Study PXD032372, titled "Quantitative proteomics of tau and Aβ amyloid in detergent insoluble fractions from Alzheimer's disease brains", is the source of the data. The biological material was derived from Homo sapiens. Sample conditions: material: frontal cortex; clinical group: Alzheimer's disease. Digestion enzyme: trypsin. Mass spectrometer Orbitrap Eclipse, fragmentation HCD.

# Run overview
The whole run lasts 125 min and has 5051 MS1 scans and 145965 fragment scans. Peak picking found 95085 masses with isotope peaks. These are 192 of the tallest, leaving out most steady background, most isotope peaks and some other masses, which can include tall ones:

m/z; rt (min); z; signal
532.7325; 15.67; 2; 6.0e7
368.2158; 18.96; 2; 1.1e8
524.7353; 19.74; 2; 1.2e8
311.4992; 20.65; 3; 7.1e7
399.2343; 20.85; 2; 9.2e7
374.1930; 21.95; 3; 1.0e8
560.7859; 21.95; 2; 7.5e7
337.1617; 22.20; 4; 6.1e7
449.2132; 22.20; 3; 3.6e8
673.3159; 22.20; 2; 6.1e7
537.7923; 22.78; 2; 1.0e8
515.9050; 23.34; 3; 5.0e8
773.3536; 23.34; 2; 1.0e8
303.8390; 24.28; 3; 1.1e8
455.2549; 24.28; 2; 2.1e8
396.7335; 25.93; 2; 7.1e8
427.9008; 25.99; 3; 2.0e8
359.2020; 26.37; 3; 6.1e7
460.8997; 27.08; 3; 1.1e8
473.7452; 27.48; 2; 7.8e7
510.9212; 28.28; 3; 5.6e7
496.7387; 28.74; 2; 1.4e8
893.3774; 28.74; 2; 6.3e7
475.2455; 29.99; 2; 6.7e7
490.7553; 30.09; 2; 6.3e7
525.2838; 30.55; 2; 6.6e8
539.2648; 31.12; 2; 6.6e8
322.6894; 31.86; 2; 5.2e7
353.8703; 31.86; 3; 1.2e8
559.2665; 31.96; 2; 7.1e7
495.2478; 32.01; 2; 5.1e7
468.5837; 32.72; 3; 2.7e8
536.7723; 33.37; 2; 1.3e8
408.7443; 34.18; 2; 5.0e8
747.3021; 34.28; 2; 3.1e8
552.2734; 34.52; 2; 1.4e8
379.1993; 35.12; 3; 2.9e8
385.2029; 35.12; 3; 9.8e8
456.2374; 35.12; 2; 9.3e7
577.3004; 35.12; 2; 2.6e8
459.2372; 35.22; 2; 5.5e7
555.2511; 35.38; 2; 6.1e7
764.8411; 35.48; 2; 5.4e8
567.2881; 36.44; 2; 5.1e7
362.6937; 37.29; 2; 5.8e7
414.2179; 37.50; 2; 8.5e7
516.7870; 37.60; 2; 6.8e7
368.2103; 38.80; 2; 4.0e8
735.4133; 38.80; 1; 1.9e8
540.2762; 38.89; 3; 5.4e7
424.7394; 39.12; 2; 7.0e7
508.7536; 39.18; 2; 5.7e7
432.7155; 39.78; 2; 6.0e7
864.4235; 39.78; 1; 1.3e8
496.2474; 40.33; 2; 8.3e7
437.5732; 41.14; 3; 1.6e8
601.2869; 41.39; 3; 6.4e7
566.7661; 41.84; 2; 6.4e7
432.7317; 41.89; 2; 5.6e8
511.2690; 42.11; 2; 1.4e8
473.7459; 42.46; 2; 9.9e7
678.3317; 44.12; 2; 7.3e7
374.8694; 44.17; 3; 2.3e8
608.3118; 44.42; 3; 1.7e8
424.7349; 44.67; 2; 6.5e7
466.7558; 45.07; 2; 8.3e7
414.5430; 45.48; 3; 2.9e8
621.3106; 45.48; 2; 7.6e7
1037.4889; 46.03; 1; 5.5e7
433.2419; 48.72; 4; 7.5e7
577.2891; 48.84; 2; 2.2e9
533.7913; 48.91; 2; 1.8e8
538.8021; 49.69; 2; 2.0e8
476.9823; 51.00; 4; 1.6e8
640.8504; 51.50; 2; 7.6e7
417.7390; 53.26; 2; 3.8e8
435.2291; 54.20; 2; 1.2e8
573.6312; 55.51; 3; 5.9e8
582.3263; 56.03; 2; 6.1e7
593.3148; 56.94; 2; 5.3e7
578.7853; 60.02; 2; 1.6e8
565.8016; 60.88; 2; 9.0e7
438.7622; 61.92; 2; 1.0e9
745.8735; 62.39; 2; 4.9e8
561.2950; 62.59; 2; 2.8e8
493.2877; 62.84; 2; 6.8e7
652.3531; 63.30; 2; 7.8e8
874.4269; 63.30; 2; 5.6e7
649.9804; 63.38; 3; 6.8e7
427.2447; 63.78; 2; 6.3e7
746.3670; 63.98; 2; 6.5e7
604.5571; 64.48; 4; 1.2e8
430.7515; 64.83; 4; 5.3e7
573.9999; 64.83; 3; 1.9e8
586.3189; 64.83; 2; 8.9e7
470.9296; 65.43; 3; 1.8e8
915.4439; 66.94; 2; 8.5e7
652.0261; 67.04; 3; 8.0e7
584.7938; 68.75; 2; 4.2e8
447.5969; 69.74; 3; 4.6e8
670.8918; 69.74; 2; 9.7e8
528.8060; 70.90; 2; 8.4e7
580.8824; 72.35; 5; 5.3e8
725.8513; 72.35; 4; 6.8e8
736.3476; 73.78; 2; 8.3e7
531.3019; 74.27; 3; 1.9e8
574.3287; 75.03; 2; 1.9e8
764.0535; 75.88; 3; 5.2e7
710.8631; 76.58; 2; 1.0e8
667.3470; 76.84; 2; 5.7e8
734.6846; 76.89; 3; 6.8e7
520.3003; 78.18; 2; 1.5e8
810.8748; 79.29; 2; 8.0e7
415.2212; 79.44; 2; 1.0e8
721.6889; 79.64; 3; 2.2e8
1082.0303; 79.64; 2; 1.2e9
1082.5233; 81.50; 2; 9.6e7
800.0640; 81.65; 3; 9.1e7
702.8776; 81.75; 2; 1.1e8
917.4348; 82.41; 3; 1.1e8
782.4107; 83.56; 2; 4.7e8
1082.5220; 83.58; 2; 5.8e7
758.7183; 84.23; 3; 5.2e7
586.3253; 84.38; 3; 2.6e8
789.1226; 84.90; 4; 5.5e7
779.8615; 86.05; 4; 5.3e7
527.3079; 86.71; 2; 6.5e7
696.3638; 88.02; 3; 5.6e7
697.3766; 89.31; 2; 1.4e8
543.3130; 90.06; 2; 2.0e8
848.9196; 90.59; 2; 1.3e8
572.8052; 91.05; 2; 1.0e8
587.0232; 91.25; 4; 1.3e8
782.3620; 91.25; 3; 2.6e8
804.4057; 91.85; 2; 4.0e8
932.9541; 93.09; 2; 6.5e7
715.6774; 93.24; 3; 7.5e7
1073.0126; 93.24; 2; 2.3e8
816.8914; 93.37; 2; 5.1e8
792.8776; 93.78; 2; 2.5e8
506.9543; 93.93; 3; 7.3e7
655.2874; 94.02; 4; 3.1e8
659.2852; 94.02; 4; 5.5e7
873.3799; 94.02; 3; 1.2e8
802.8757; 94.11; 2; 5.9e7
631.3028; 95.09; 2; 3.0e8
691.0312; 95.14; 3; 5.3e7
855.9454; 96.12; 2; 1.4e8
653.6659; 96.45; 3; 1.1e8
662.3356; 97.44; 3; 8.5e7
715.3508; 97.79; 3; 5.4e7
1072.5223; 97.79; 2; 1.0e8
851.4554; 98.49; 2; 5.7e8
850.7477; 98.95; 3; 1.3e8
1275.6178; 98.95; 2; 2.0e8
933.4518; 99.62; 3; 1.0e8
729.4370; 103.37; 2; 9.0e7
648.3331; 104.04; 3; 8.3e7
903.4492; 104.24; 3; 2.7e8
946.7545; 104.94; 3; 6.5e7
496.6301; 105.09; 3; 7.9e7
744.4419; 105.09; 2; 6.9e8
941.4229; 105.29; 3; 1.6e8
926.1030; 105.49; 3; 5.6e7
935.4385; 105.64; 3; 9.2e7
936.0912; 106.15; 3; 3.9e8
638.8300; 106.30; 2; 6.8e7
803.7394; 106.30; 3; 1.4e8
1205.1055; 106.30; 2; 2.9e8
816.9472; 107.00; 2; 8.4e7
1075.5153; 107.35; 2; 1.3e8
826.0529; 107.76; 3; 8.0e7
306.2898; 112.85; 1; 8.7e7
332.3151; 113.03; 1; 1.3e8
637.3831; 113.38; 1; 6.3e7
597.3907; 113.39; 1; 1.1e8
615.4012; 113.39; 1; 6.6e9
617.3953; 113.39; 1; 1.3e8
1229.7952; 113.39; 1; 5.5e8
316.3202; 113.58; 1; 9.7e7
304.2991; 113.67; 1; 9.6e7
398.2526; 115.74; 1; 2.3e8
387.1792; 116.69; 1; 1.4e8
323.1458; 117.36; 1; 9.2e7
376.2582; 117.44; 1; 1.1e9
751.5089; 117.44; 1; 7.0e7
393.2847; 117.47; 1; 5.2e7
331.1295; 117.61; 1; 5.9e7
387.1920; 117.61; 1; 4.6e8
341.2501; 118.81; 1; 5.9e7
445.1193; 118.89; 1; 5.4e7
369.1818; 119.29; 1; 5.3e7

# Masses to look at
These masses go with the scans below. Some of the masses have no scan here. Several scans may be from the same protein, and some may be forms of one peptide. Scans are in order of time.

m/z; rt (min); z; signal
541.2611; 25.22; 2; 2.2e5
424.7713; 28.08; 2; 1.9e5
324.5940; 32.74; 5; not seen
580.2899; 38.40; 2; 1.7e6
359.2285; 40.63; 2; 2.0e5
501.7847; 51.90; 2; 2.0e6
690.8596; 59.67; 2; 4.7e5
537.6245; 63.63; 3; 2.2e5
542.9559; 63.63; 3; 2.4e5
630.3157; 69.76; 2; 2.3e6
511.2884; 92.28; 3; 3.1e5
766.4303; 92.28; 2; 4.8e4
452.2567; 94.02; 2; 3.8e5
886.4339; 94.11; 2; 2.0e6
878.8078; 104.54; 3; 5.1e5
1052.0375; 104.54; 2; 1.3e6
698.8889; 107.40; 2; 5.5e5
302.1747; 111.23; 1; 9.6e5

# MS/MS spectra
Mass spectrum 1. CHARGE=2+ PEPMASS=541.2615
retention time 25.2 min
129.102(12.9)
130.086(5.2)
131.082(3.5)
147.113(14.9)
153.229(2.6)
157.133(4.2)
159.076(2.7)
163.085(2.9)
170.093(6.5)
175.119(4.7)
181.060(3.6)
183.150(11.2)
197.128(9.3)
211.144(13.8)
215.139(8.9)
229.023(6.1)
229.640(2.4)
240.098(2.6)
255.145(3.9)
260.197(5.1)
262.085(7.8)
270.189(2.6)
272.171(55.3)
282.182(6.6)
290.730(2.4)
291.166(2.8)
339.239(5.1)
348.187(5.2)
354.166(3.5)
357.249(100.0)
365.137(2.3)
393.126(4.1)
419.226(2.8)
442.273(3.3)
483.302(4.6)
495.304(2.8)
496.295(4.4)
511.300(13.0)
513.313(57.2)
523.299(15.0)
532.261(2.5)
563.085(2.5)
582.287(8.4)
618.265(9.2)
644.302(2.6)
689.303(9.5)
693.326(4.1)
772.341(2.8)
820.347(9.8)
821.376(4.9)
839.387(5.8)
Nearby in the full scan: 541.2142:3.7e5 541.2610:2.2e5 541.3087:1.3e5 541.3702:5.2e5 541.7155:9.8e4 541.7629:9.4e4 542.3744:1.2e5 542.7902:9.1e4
Ion assignments: 147.113 is y_1; 348.187 is y_3; 419.226 is y_4; 582.287 is y_5; 839.387 is y_7; 129.102 is y_1-H2O; 130.086 is y_1-NH3; 693.326 is y_6-NH3; 354.166 is b_3-H2O; 215.139 is a_2; 532.261 is precursor-H2O(2+)
Shortlist:
  EIEQYASNK	fairly confident
From: Ras-related protein Rab-30 (RAB30, Q15771)
Likely also present: NM(+15.99)MAAC(+57.02)DPR [z=2] - 175.119 is y_1; 262.085 is b_2; 272.171 is y_2; 393.126 is b_3; 618.265 is y_5; 689.303 is y_6; 820.347 is y_7

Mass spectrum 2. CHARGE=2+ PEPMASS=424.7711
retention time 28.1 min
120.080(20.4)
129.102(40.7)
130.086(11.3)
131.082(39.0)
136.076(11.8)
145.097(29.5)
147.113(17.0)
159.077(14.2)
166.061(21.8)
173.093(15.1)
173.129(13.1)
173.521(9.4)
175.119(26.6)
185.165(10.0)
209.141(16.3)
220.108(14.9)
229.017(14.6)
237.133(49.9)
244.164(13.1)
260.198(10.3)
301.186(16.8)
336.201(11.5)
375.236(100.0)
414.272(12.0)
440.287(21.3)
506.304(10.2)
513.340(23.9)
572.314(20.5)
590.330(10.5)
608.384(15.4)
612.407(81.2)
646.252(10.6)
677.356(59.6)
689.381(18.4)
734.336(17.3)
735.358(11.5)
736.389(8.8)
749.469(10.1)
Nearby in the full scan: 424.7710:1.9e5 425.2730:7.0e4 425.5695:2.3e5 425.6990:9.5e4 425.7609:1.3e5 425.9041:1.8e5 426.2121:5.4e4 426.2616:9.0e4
Ion assignments: 147.113 is y_1; 244.164 is y_2; 301.186 is y_3; 414.272 is y_4; 513.340 is y_5; 612.407 is y_6; 749.469 is y_7; 375.236 is y_7(2+); 237.133 is b_2; 336.201 is b_3; 129.102 is y_1-H2O; 130.086 is y_1-NH3; 209.141 is a_2
Shortlist:
  VHVVIGPK	confident
From: Protein prune homolog 2 (PRUNE2, Q8WUY3)

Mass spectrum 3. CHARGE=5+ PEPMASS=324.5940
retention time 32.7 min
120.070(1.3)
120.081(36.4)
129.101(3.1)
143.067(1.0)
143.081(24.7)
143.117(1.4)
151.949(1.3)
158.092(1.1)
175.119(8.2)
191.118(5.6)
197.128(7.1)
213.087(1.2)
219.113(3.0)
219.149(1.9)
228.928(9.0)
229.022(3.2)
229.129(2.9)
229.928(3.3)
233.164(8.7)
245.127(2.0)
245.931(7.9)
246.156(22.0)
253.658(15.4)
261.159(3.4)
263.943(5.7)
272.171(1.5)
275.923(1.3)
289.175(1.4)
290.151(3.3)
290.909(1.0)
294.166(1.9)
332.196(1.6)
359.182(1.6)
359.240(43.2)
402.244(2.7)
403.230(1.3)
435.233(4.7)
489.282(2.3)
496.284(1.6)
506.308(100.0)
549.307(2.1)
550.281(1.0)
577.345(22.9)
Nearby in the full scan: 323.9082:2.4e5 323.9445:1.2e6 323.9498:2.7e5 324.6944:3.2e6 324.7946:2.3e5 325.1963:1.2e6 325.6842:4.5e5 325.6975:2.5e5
Ion assignments: 175.119 is y_1; 272.171 is y_2; 506.308 is y_9(2+); 577.345 is y_11(2+); 197.128 is b_2; 158.092 is y_1-NH3
Shortlist:
  VPTAPAATSKPGLRPR	fairly confident
From: G2/mitotic-specific cyclin-B1 (CCNB1, P14635)

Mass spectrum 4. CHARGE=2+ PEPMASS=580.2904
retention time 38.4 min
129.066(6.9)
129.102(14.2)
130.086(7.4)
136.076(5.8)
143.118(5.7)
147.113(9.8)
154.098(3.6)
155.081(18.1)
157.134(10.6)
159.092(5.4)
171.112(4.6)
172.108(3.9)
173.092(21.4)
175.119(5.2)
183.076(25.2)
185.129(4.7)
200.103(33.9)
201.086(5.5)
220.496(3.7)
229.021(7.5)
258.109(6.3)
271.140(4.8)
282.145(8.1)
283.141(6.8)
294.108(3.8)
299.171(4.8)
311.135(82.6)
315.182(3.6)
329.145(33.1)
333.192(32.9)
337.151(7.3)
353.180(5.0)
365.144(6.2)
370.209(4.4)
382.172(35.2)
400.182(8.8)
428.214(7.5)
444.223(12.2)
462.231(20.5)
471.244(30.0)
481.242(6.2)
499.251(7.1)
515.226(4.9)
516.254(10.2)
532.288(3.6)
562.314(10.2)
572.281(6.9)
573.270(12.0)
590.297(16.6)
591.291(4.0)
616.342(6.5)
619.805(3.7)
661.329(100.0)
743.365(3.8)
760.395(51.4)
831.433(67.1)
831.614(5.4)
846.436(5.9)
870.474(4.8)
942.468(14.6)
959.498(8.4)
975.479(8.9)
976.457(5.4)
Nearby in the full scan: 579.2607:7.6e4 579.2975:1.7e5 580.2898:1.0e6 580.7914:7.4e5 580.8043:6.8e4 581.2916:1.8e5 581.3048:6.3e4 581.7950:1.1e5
Ion assignments: 147.113 is y_1; 333.192 is y_2; 462.231 is y_3; 590.297 is y_4; 661.329 is y_5; 760.395 is y_6; 831.433 is y_7; 959.498 is y_8; 201.086 is b_2; 329.145 is b_3; 400.182 is b_4; 499.251 is b_5; 129.102 is y_1-H2O; 130.086 is y_1-NH3; 315.182 is y_2-H2O; 444.223 is y_3-H2O; 572.281 is y_4-H2O; 573.270 is y_4-NH3; 743.365 is y_6-NH3; 942.468 is y_8-NH3; 471.244 is y_8-H2O(2+); 183.076 is b_2-H2O; 311.135 is b_3-H2O; 382.172 is b_4-H2O; 481.242 is b_5-H2O; 173.092 is a_2; 143.118 is int(AV-CO); 171.112 is int(AV); 172.108 is int(AQ-CO); 200.103 is int(AQ); 258.109 is int(QE); 271.140 is int(AQA); 299.171 is int(QAV); 370.209 is int(AQAV); 428.214 is int(VAQE); 515.226 is int(AQEW); 159.092 is imm W
Shortlist:
  EAQAVAQEWK	confident
From: GTP-binding protein Di-Ras1 (DIRAS1, O95057)

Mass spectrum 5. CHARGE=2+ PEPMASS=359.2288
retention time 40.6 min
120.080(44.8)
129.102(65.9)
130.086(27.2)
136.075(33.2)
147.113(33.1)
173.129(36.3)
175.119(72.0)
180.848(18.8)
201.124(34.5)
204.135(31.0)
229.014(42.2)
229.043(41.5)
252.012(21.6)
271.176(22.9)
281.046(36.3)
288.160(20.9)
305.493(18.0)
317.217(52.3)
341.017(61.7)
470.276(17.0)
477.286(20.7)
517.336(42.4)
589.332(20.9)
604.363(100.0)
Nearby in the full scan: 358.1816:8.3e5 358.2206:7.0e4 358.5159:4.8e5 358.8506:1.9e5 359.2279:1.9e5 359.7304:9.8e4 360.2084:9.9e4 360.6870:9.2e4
Ion assignments: 147.113 is y_1; 204.135 is y_2; 317.217 is y_3; 517.336 is y_5; 604.363 is y_6; 201.124 is b_2; 288.160 is b_3; 129.102 is y_1-H2O; 130.086 is y_1-NH3; 173.129 is a_2
Shortlist:
  LSSLLGK	tentative
  LSSILGK	tentative
I/L variants: identical fragment masses.
From: Mitogen-activated protein kinase kinase kinase 5 (MAP3K5, Q99683) (or a close relative)

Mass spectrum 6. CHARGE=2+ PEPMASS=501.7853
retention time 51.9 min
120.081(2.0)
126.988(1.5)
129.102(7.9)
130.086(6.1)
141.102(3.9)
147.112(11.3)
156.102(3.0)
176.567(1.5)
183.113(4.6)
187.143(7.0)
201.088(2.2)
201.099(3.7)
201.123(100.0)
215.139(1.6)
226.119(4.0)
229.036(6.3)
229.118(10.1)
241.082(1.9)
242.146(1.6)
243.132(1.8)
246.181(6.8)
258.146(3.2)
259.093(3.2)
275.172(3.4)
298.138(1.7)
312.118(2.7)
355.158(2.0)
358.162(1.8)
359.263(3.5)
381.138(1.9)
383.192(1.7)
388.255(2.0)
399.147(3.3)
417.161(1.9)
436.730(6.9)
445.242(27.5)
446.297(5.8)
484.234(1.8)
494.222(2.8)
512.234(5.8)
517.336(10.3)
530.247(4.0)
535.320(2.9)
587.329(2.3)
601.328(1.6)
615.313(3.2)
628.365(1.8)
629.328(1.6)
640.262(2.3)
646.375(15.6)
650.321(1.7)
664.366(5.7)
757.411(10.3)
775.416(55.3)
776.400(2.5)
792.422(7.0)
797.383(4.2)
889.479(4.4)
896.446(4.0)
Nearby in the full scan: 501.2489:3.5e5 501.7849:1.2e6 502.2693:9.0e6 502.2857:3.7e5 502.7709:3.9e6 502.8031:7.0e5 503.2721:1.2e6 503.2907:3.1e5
Ion assignments: 147.112 is y_1; 275.172 is y_2; 388.255 is y_3; 535.320 is y_4; 664.366 is y_5; 792.422 is y_6; 889.479 is y_7; 445.242 is y_7(2+); 615.313 is b_5; 129.102 is y_1-H2O; 130.086 is y_1-NH3; 258.146 is y_2-NH3; 436.730 is y_7-NH3(2+); 355.158 is int(PQE); 120.081 is imm F
Shortlist:
  LPQEFLQK	confident
From: Cyclin-dependent kinase 18 (CDK18, Q07002)
Likely also present: DIEEASLVK [z=2] - 229.118 is b_2; 246.181 is y_2; 358.162 is b_3; 359.263 is y_3; 446.297 is y_4; 517.336 is y_5; 646.375 is y_6; 775.416 is y_7

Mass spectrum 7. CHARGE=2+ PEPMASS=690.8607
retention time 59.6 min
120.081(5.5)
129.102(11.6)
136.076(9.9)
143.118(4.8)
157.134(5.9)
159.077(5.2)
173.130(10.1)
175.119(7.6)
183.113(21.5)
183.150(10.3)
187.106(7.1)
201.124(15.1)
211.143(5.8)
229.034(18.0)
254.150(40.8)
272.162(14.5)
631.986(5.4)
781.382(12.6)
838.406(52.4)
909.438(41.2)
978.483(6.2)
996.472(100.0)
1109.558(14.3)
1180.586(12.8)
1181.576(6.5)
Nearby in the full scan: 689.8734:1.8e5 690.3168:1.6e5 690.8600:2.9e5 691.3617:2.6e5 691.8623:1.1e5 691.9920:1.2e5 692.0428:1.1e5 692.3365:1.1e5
Ion assignments: 175.119 is y_1; 781.382 is y_6; 838.406 is y_7; 909.438 is y_8; 996.472 is y_9; 1109.558 is y_10; 1180.586 is y_11; 201.124 is b_2; 272.162 is b_3; 183.113 is b_2-H2O; 254.150 is b_3-H2O; 173.130 is a_2; 159.077 is int(SA); 136.076 is imm Y
Shortlist:
  LSALSAGSNEYLR	confident
From: Mitogen-activated protein kinase kinase kinase 5 (MAP3K5, Q99683)

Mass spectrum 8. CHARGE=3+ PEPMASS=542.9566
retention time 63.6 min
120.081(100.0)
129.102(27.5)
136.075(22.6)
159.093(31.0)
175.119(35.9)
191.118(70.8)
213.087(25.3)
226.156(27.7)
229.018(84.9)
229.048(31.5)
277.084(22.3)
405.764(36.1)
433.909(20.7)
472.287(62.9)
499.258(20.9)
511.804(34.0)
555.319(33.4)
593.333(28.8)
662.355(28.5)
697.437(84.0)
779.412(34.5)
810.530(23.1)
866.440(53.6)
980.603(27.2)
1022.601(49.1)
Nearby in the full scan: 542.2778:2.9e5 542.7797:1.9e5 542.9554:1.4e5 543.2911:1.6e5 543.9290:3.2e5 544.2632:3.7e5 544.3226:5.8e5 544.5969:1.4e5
Ion assignments: 175.119 is y_1; 472.287 is y_4; 697.437 is y_6; 405.764 is y_7(2+); 1022.601 is y_9; 511.804 is y_9(2+); 555.319 is y_10(2+)
Shortlist:
  LQM(+15.99)ESPDLPKPLSR	fairly confident
From: Cyclin-dependent kinase 18 (CDK18, Q07002)

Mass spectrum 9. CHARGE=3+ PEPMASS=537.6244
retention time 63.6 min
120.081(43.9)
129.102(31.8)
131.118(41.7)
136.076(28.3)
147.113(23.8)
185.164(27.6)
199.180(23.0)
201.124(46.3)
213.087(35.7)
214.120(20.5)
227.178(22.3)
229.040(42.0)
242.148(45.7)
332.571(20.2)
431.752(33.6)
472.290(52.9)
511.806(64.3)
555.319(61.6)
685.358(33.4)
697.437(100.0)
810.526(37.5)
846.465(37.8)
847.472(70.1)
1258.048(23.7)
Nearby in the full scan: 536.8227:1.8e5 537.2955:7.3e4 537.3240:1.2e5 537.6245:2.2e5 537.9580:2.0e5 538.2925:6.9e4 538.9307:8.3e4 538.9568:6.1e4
Against scan 8, the neutral mass is about 16.00 Da lighter. The peaks in common include scan 8's y_4, y_6, y_9(2+) and y_10(2+).
Ion assignments: 472.290 is y_4; 697.437 is y_6; 810.526 is y_7; 511.806 is y_9(2+); 555.319 is y_10(2+); 685.358 is y_12(2+); 242.148 is b_2; 201.124 is int(LS); 213.087 is int(PD)
Shortlist:
  LQMESPDLPKPLSR	fairly confident
From: Cyclin-dependent kinase 18 (CDK18, Q07002)

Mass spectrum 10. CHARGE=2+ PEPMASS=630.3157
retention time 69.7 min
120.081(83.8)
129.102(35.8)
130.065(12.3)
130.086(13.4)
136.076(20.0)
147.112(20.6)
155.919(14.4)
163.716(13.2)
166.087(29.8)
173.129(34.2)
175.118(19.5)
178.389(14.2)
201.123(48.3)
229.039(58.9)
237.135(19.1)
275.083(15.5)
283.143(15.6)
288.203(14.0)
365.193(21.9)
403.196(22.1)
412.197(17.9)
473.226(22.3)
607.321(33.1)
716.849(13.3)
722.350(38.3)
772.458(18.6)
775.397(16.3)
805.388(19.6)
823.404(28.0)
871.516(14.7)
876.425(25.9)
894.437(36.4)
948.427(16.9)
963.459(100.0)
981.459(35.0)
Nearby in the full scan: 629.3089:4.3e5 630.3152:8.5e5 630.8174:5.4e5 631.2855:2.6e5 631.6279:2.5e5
Ion assignments: 166.087 is y_1; 237.135 is b_2; 365.193 is b_3; 607.321 is b_5; 722.350 is b_6; 823.404 is b_7; 412.197 is b_7(2+); 894.437 is b_8; 981.459 is b_9; 805.388 is b_7-H2O; 403.196 is b_7-H2O(2+); 876.425 is b_8-H2O; 963.459 is b_9-H2O; 173.129 is int(SI-CO); 201.123 is int(SI); 120.081 is imm F
Shortlist:
  VHQLEDTASIF	confident
From: Cyclin-dependent kinase 18 (CDK18, Q07002)

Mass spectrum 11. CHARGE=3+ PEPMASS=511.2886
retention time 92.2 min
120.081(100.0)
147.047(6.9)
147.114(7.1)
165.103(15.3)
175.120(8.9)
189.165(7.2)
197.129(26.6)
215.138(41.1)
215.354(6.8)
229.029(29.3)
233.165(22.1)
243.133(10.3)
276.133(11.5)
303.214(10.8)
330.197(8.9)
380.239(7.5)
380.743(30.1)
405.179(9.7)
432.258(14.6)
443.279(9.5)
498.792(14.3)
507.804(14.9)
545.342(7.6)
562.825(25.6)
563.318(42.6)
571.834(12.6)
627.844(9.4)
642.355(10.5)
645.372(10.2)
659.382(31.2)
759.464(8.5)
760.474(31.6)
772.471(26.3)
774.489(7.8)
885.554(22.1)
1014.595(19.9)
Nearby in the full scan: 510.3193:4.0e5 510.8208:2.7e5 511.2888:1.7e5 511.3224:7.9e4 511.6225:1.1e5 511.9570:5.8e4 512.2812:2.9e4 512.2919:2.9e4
Ion assignments: 175.120 is y_1; 303.214 is y_2; 432.258 is y_3; 545.342 is y_4; 659.382 is y_5; 330.197 is y_5(2+); 772.471 is y_6; 885.554 is y_7; 443.279 is y_7(2+); 1014.595 is y_8; 507.804 is y_8(2+); 571.834 is y_9(2+); 645.372 is y_10(2+); 243.133 is b_2; 642.355 is y_5-NH3; 498.792 is y_8-H2O(2+); 562.825 is y_9-H2O(2+); 563.318 is y_9-NH3(2+); 215.138 is a_2; 276.133 is int(FQ); 405.179 is int(FQE); 120.081 is imm F
Shortlist:
  ELFQELLNLEKR	confident
From: GTP-binding protein Di-Ras2 (DIRAS2, Q96HU8)

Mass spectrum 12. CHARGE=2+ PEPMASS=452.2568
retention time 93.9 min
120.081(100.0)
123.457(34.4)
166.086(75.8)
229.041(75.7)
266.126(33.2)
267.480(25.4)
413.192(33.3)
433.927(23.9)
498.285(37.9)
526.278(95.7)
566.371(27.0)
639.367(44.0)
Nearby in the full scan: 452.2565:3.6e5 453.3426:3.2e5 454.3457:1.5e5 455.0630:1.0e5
Ion assignments: 166.086 is y_1; 266.126 is b_3; 413.192 is b_4; 526.278 is b_5; 639.367 is b_6; 498.285 is a_5; 120.081 is imm F
Shortlist:
  GHAFILVF	confident
From: GTP-binding protein Di-Ras1 (DIRAS1, O95057)

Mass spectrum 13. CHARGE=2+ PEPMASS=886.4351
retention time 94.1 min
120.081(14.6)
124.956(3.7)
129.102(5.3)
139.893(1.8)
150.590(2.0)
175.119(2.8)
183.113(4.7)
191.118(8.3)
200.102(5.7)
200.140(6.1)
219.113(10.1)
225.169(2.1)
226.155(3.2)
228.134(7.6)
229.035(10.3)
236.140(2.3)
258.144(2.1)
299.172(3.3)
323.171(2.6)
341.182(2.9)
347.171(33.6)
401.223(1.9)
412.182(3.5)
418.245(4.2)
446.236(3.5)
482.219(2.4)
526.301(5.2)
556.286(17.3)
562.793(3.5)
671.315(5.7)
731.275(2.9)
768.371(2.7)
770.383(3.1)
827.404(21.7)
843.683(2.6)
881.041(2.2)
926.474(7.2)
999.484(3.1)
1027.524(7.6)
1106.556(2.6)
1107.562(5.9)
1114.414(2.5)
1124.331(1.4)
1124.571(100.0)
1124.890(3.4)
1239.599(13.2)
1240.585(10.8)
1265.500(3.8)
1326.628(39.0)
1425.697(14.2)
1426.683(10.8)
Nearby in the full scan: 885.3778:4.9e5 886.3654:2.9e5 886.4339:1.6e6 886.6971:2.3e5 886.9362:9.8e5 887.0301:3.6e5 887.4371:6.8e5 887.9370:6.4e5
Ion assignments: 175.119 is y_1; 556.286 is y_4; 671.315 is y_5; 770.383 is y_6; 827.404 is y_7; 926.474 is y_8; 1027.524 is y_9; 1124.571 is y_10; 562.793 is y_10(2+); 1239.599 is y_11; 1326.628 is y_12; 1425.697 is y_13; 219.113 is b_2; 347.171 is b_3; 446.236 is b_4; 1106.556 is y_10-H2O; 768.371 is y_14-H2O(2+); 191.118 is a_2; 418.245 is a_4; 200.102 is int(AQ); 200.140 is int(QV-CO); 228.134 is int(QV); 258.144 is int(TVG); 299.172 is int(AQV); 120.081 is imm F
Shortlist:
  FAQVSDPTVGVDFFSR	confident
From: Ras-related protein Rab-39B (RAB39B, Q96DA2)

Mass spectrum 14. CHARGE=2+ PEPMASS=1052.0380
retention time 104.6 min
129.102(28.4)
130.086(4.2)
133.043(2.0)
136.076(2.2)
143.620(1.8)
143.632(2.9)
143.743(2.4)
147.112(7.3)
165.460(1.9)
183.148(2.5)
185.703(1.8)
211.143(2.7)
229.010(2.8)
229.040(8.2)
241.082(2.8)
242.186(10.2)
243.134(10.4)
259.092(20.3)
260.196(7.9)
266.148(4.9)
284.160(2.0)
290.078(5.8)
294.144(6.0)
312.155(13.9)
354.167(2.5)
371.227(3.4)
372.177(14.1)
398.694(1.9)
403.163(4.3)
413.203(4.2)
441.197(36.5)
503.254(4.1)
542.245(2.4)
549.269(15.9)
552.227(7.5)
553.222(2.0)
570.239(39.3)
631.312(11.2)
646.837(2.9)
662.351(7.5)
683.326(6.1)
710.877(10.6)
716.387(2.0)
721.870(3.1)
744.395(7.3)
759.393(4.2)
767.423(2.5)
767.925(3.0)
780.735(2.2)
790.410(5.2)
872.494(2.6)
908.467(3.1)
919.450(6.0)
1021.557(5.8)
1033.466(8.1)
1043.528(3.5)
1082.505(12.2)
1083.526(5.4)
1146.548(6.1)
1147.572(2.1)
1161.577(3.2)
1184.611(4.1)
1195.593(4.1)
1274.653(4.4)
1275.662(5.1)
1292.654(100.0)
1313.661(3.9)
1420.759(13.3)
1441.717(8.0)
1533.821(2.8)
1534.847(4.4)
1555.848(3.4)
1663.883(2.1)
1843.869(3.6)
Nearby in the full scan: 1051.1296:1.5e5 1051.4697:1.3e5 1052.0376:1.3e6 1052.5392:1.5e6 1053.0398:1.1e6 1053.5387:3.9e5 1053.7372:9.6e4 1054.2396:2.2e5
Ion assignments: 147.112 is y_1; 260.196 is y_2; 549.269 is y_4; 662.351 is y_5; 790.410 is y_6; 919.450 is y_7; 1082.505 is y_8; 1195.593 is y_9; 1292.654 is y_10; 646.837 is y_10(2+); 1420.759 is y_11; 710.877 is y_11(2+); 1533.821 is y_12; 767.423 is y_12(2+); 312.155 is b_3; 441.197 is b_4; 570.239 is b_5; 683.326 is b_6; 908.467 is b_8; 1021.557 is b_9; 1184.611 is b_10; 1313.661 is b_11; 1441.717 is b_12; 1843.869 is b_15; 129.102 is y_1-H2O; 130.086 is y_1-NH3; 242.186 is y_2-H2O; 371.227 is y_3-H2O; 1274.653 is y_10-H2O; 294.144 is b_3-H2O; 552.227 is b_5-H2O; 284.160 is a_3; 413.203 is a_4; 542.245 is a_5; 1043.528 is precursor-NH3(2+); 183.148 is int(PI-CO); 211.143 is int(PI); 241.082 is int(EE-H2O); 243.134 is int(LE); 259.092 is int(EE); 290.078 is int(C(+57.02)E); 354.167 is int(LEE-H2O); 372.177 is int(LEE); 403.163 is int(IC(+57.02)E); 744.395 is int(PIYEQI); 133.043 is imm C(cam); 136.076 is imm Y; 767.925 is y_12(2+) 13C; 1275.662 is y_10-H2O 13C
Shortlist:
  (-17.03)-QSLEELKPIYEQIC(+57.02)EIK	confident
From: GTP-binding protein Di-Ras2 (DIRAS2, Q96HU8)

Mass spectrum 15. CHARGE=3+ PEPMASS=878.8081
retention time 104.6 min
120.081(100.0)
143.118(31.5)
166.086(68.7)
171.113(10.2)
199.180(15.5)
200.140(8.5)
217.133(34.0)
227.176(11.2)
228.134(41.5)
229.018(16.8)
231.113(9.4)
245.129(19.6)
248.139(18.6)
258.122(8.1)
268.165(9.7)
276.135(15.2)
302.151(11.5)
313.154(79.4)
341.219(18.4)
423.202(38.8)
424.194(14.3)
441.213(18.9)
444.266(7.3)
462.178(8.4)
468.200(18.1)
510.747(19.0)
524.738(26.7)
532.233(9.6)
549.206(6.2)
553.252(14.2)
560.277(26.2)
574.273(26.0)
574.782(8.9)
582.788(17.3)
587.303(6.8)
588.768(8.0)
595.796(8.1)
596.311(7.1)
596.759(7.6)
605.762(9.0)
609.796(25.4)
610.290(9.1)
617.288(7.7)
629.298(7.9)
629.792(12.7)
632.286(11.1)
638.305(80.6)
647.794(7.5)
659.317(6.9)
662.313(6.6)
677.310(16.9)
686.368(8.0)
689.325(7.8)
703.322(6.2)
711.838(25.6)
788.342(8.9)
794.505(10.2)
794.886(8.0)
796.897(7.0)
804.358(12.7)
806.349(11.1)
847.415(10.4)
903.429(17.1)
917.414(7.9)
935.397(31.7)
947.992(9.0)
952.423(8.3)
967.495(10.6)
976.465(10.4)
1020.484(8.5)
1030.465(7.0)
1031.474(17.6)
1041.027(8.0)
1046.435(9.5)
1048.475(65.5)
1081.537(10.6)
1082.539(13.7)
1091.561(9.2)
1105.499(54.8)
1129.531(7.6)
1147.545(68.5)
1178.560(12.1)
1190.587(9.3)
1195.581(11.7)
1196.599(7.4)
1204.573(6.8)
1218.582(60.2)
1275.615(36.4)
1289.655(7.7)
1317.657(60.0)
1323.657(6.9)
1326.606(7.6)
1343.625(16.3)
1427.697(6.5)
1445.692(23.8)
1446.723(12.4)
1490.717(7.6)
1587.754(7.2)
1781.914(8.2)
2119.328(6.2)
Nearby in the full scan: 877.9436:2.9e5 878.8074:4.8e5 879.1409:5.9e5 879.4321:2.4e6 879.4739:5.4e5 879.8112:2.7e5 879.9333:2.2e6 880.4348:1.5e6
Ion assignments: 967.495 is y_8; 1081.537 is y_9; 1323.657 is y_11; 227.176 is b_2; 341.219 is b_3; 1082.539 is y_19-NH3(2+); 199.180 is a_2
Shortlist:
  IINLTSVLSLQEEINEQGHEVLR	fairly confident
From: DNA mismatch repair protein Mlh1 (MLH1, P40692)

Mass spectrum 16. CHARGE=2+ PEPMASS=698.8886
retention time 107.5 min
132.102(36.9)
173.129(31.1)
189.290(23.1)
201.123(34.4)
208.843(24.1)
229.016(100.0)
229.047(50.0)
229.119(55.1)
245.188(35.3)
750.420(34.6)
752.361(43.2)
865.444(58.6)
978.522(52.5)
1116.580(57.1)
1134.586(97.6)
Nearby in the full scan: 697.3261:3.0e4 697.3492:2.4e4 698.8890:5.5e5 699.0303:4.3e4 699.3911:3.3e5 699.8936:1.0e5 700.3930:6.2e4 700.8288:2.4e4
Ion assignments: 132.102 is y_1; 245.188 is y_2; 229.119 is b_2; 752.361 is b_7; 865.444 is b_8; 978.522 is b_9; 1134.586 is b_11-H2O; 201.123 is a_2
Shortlist:
  LDTDGIHLLSSLL	confident
From: Cyclin-dependent kinase 18 (CDK18, Q07002)

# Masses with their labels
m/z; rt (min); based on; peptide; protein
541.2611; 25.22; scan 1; EIEQYASNK; RAB30
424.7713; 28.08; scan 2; VHVVIGPK; PRUNE2
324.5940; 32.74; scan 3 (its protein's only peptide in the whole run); VPTAPAATSKPGLRPR; CCNB1 (rests on one peptide)
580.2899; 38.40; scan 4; EAQAVAQEWK; DIRAS1
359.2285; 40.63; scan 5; LSSLLGK (I or L uncertain); MAP3K5 (or a close relative)
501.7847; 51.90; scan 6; LPQEFLQK; CDK18
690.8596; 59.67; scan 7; LSALSAGSNEYLR; MAP3K5
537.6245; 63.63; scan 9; LQMESPDLPKPLSR; CDK18
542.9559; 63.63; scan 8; LQM(+15.99)ESPDLPKPLSR; CDK18
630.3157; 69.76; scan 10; VHQLEDTASIF; CDK18
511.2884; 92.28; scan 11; ELFQELLNLEKR; DIRAS2
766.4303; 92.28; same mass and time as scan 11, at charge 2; ELFQELLNLEKR; DIRAS2
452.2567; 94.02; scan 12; GHAFILVF; DIRAS1
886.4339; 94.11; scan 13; FAQVSDPTVGVDFFSR; RAB39B
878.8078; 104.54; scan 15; IINLTSVLSLQEEINEQGHEVLR; MLH1
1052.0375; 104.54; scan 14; (-17.03)-QSLEELKPIYEQIC(+57.02)EIK; DIRAS2
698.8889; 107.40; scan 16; LDTDGIHLLSSLL; CDK18
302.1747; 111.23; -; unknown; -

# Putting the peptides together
- Scans 4 and 12: 2 peptides of GTP-binding protein Di-Ras1 (DIRAS1, O95057). These scans cover residues 79-86 and 134-143 of its 198 residues.
- Scans 5 and 7: 2 peptides of Mitogen-activated protein kinase kinase kinase 5 (MAP3K5, Q99683). These scans cover residues 459-465 and 951-963 of its 1374 residues. 1 of the peptides could also come from a close relative.
- Scans 6, 8, 9, 10 and 16: 4 peptides of Cyclin-dependent kinase 18 (CDK18, Q07002). These scans cover residues 105-126, 394-406 and 432-442 of its 474 residues.
- Scans 11 and 14: 2 peptides of GTP-binding protein Di-Ras2 (DIRAS2, Q96HU8). These scans cover residues 92-108 and 160-171 of its 199 residues.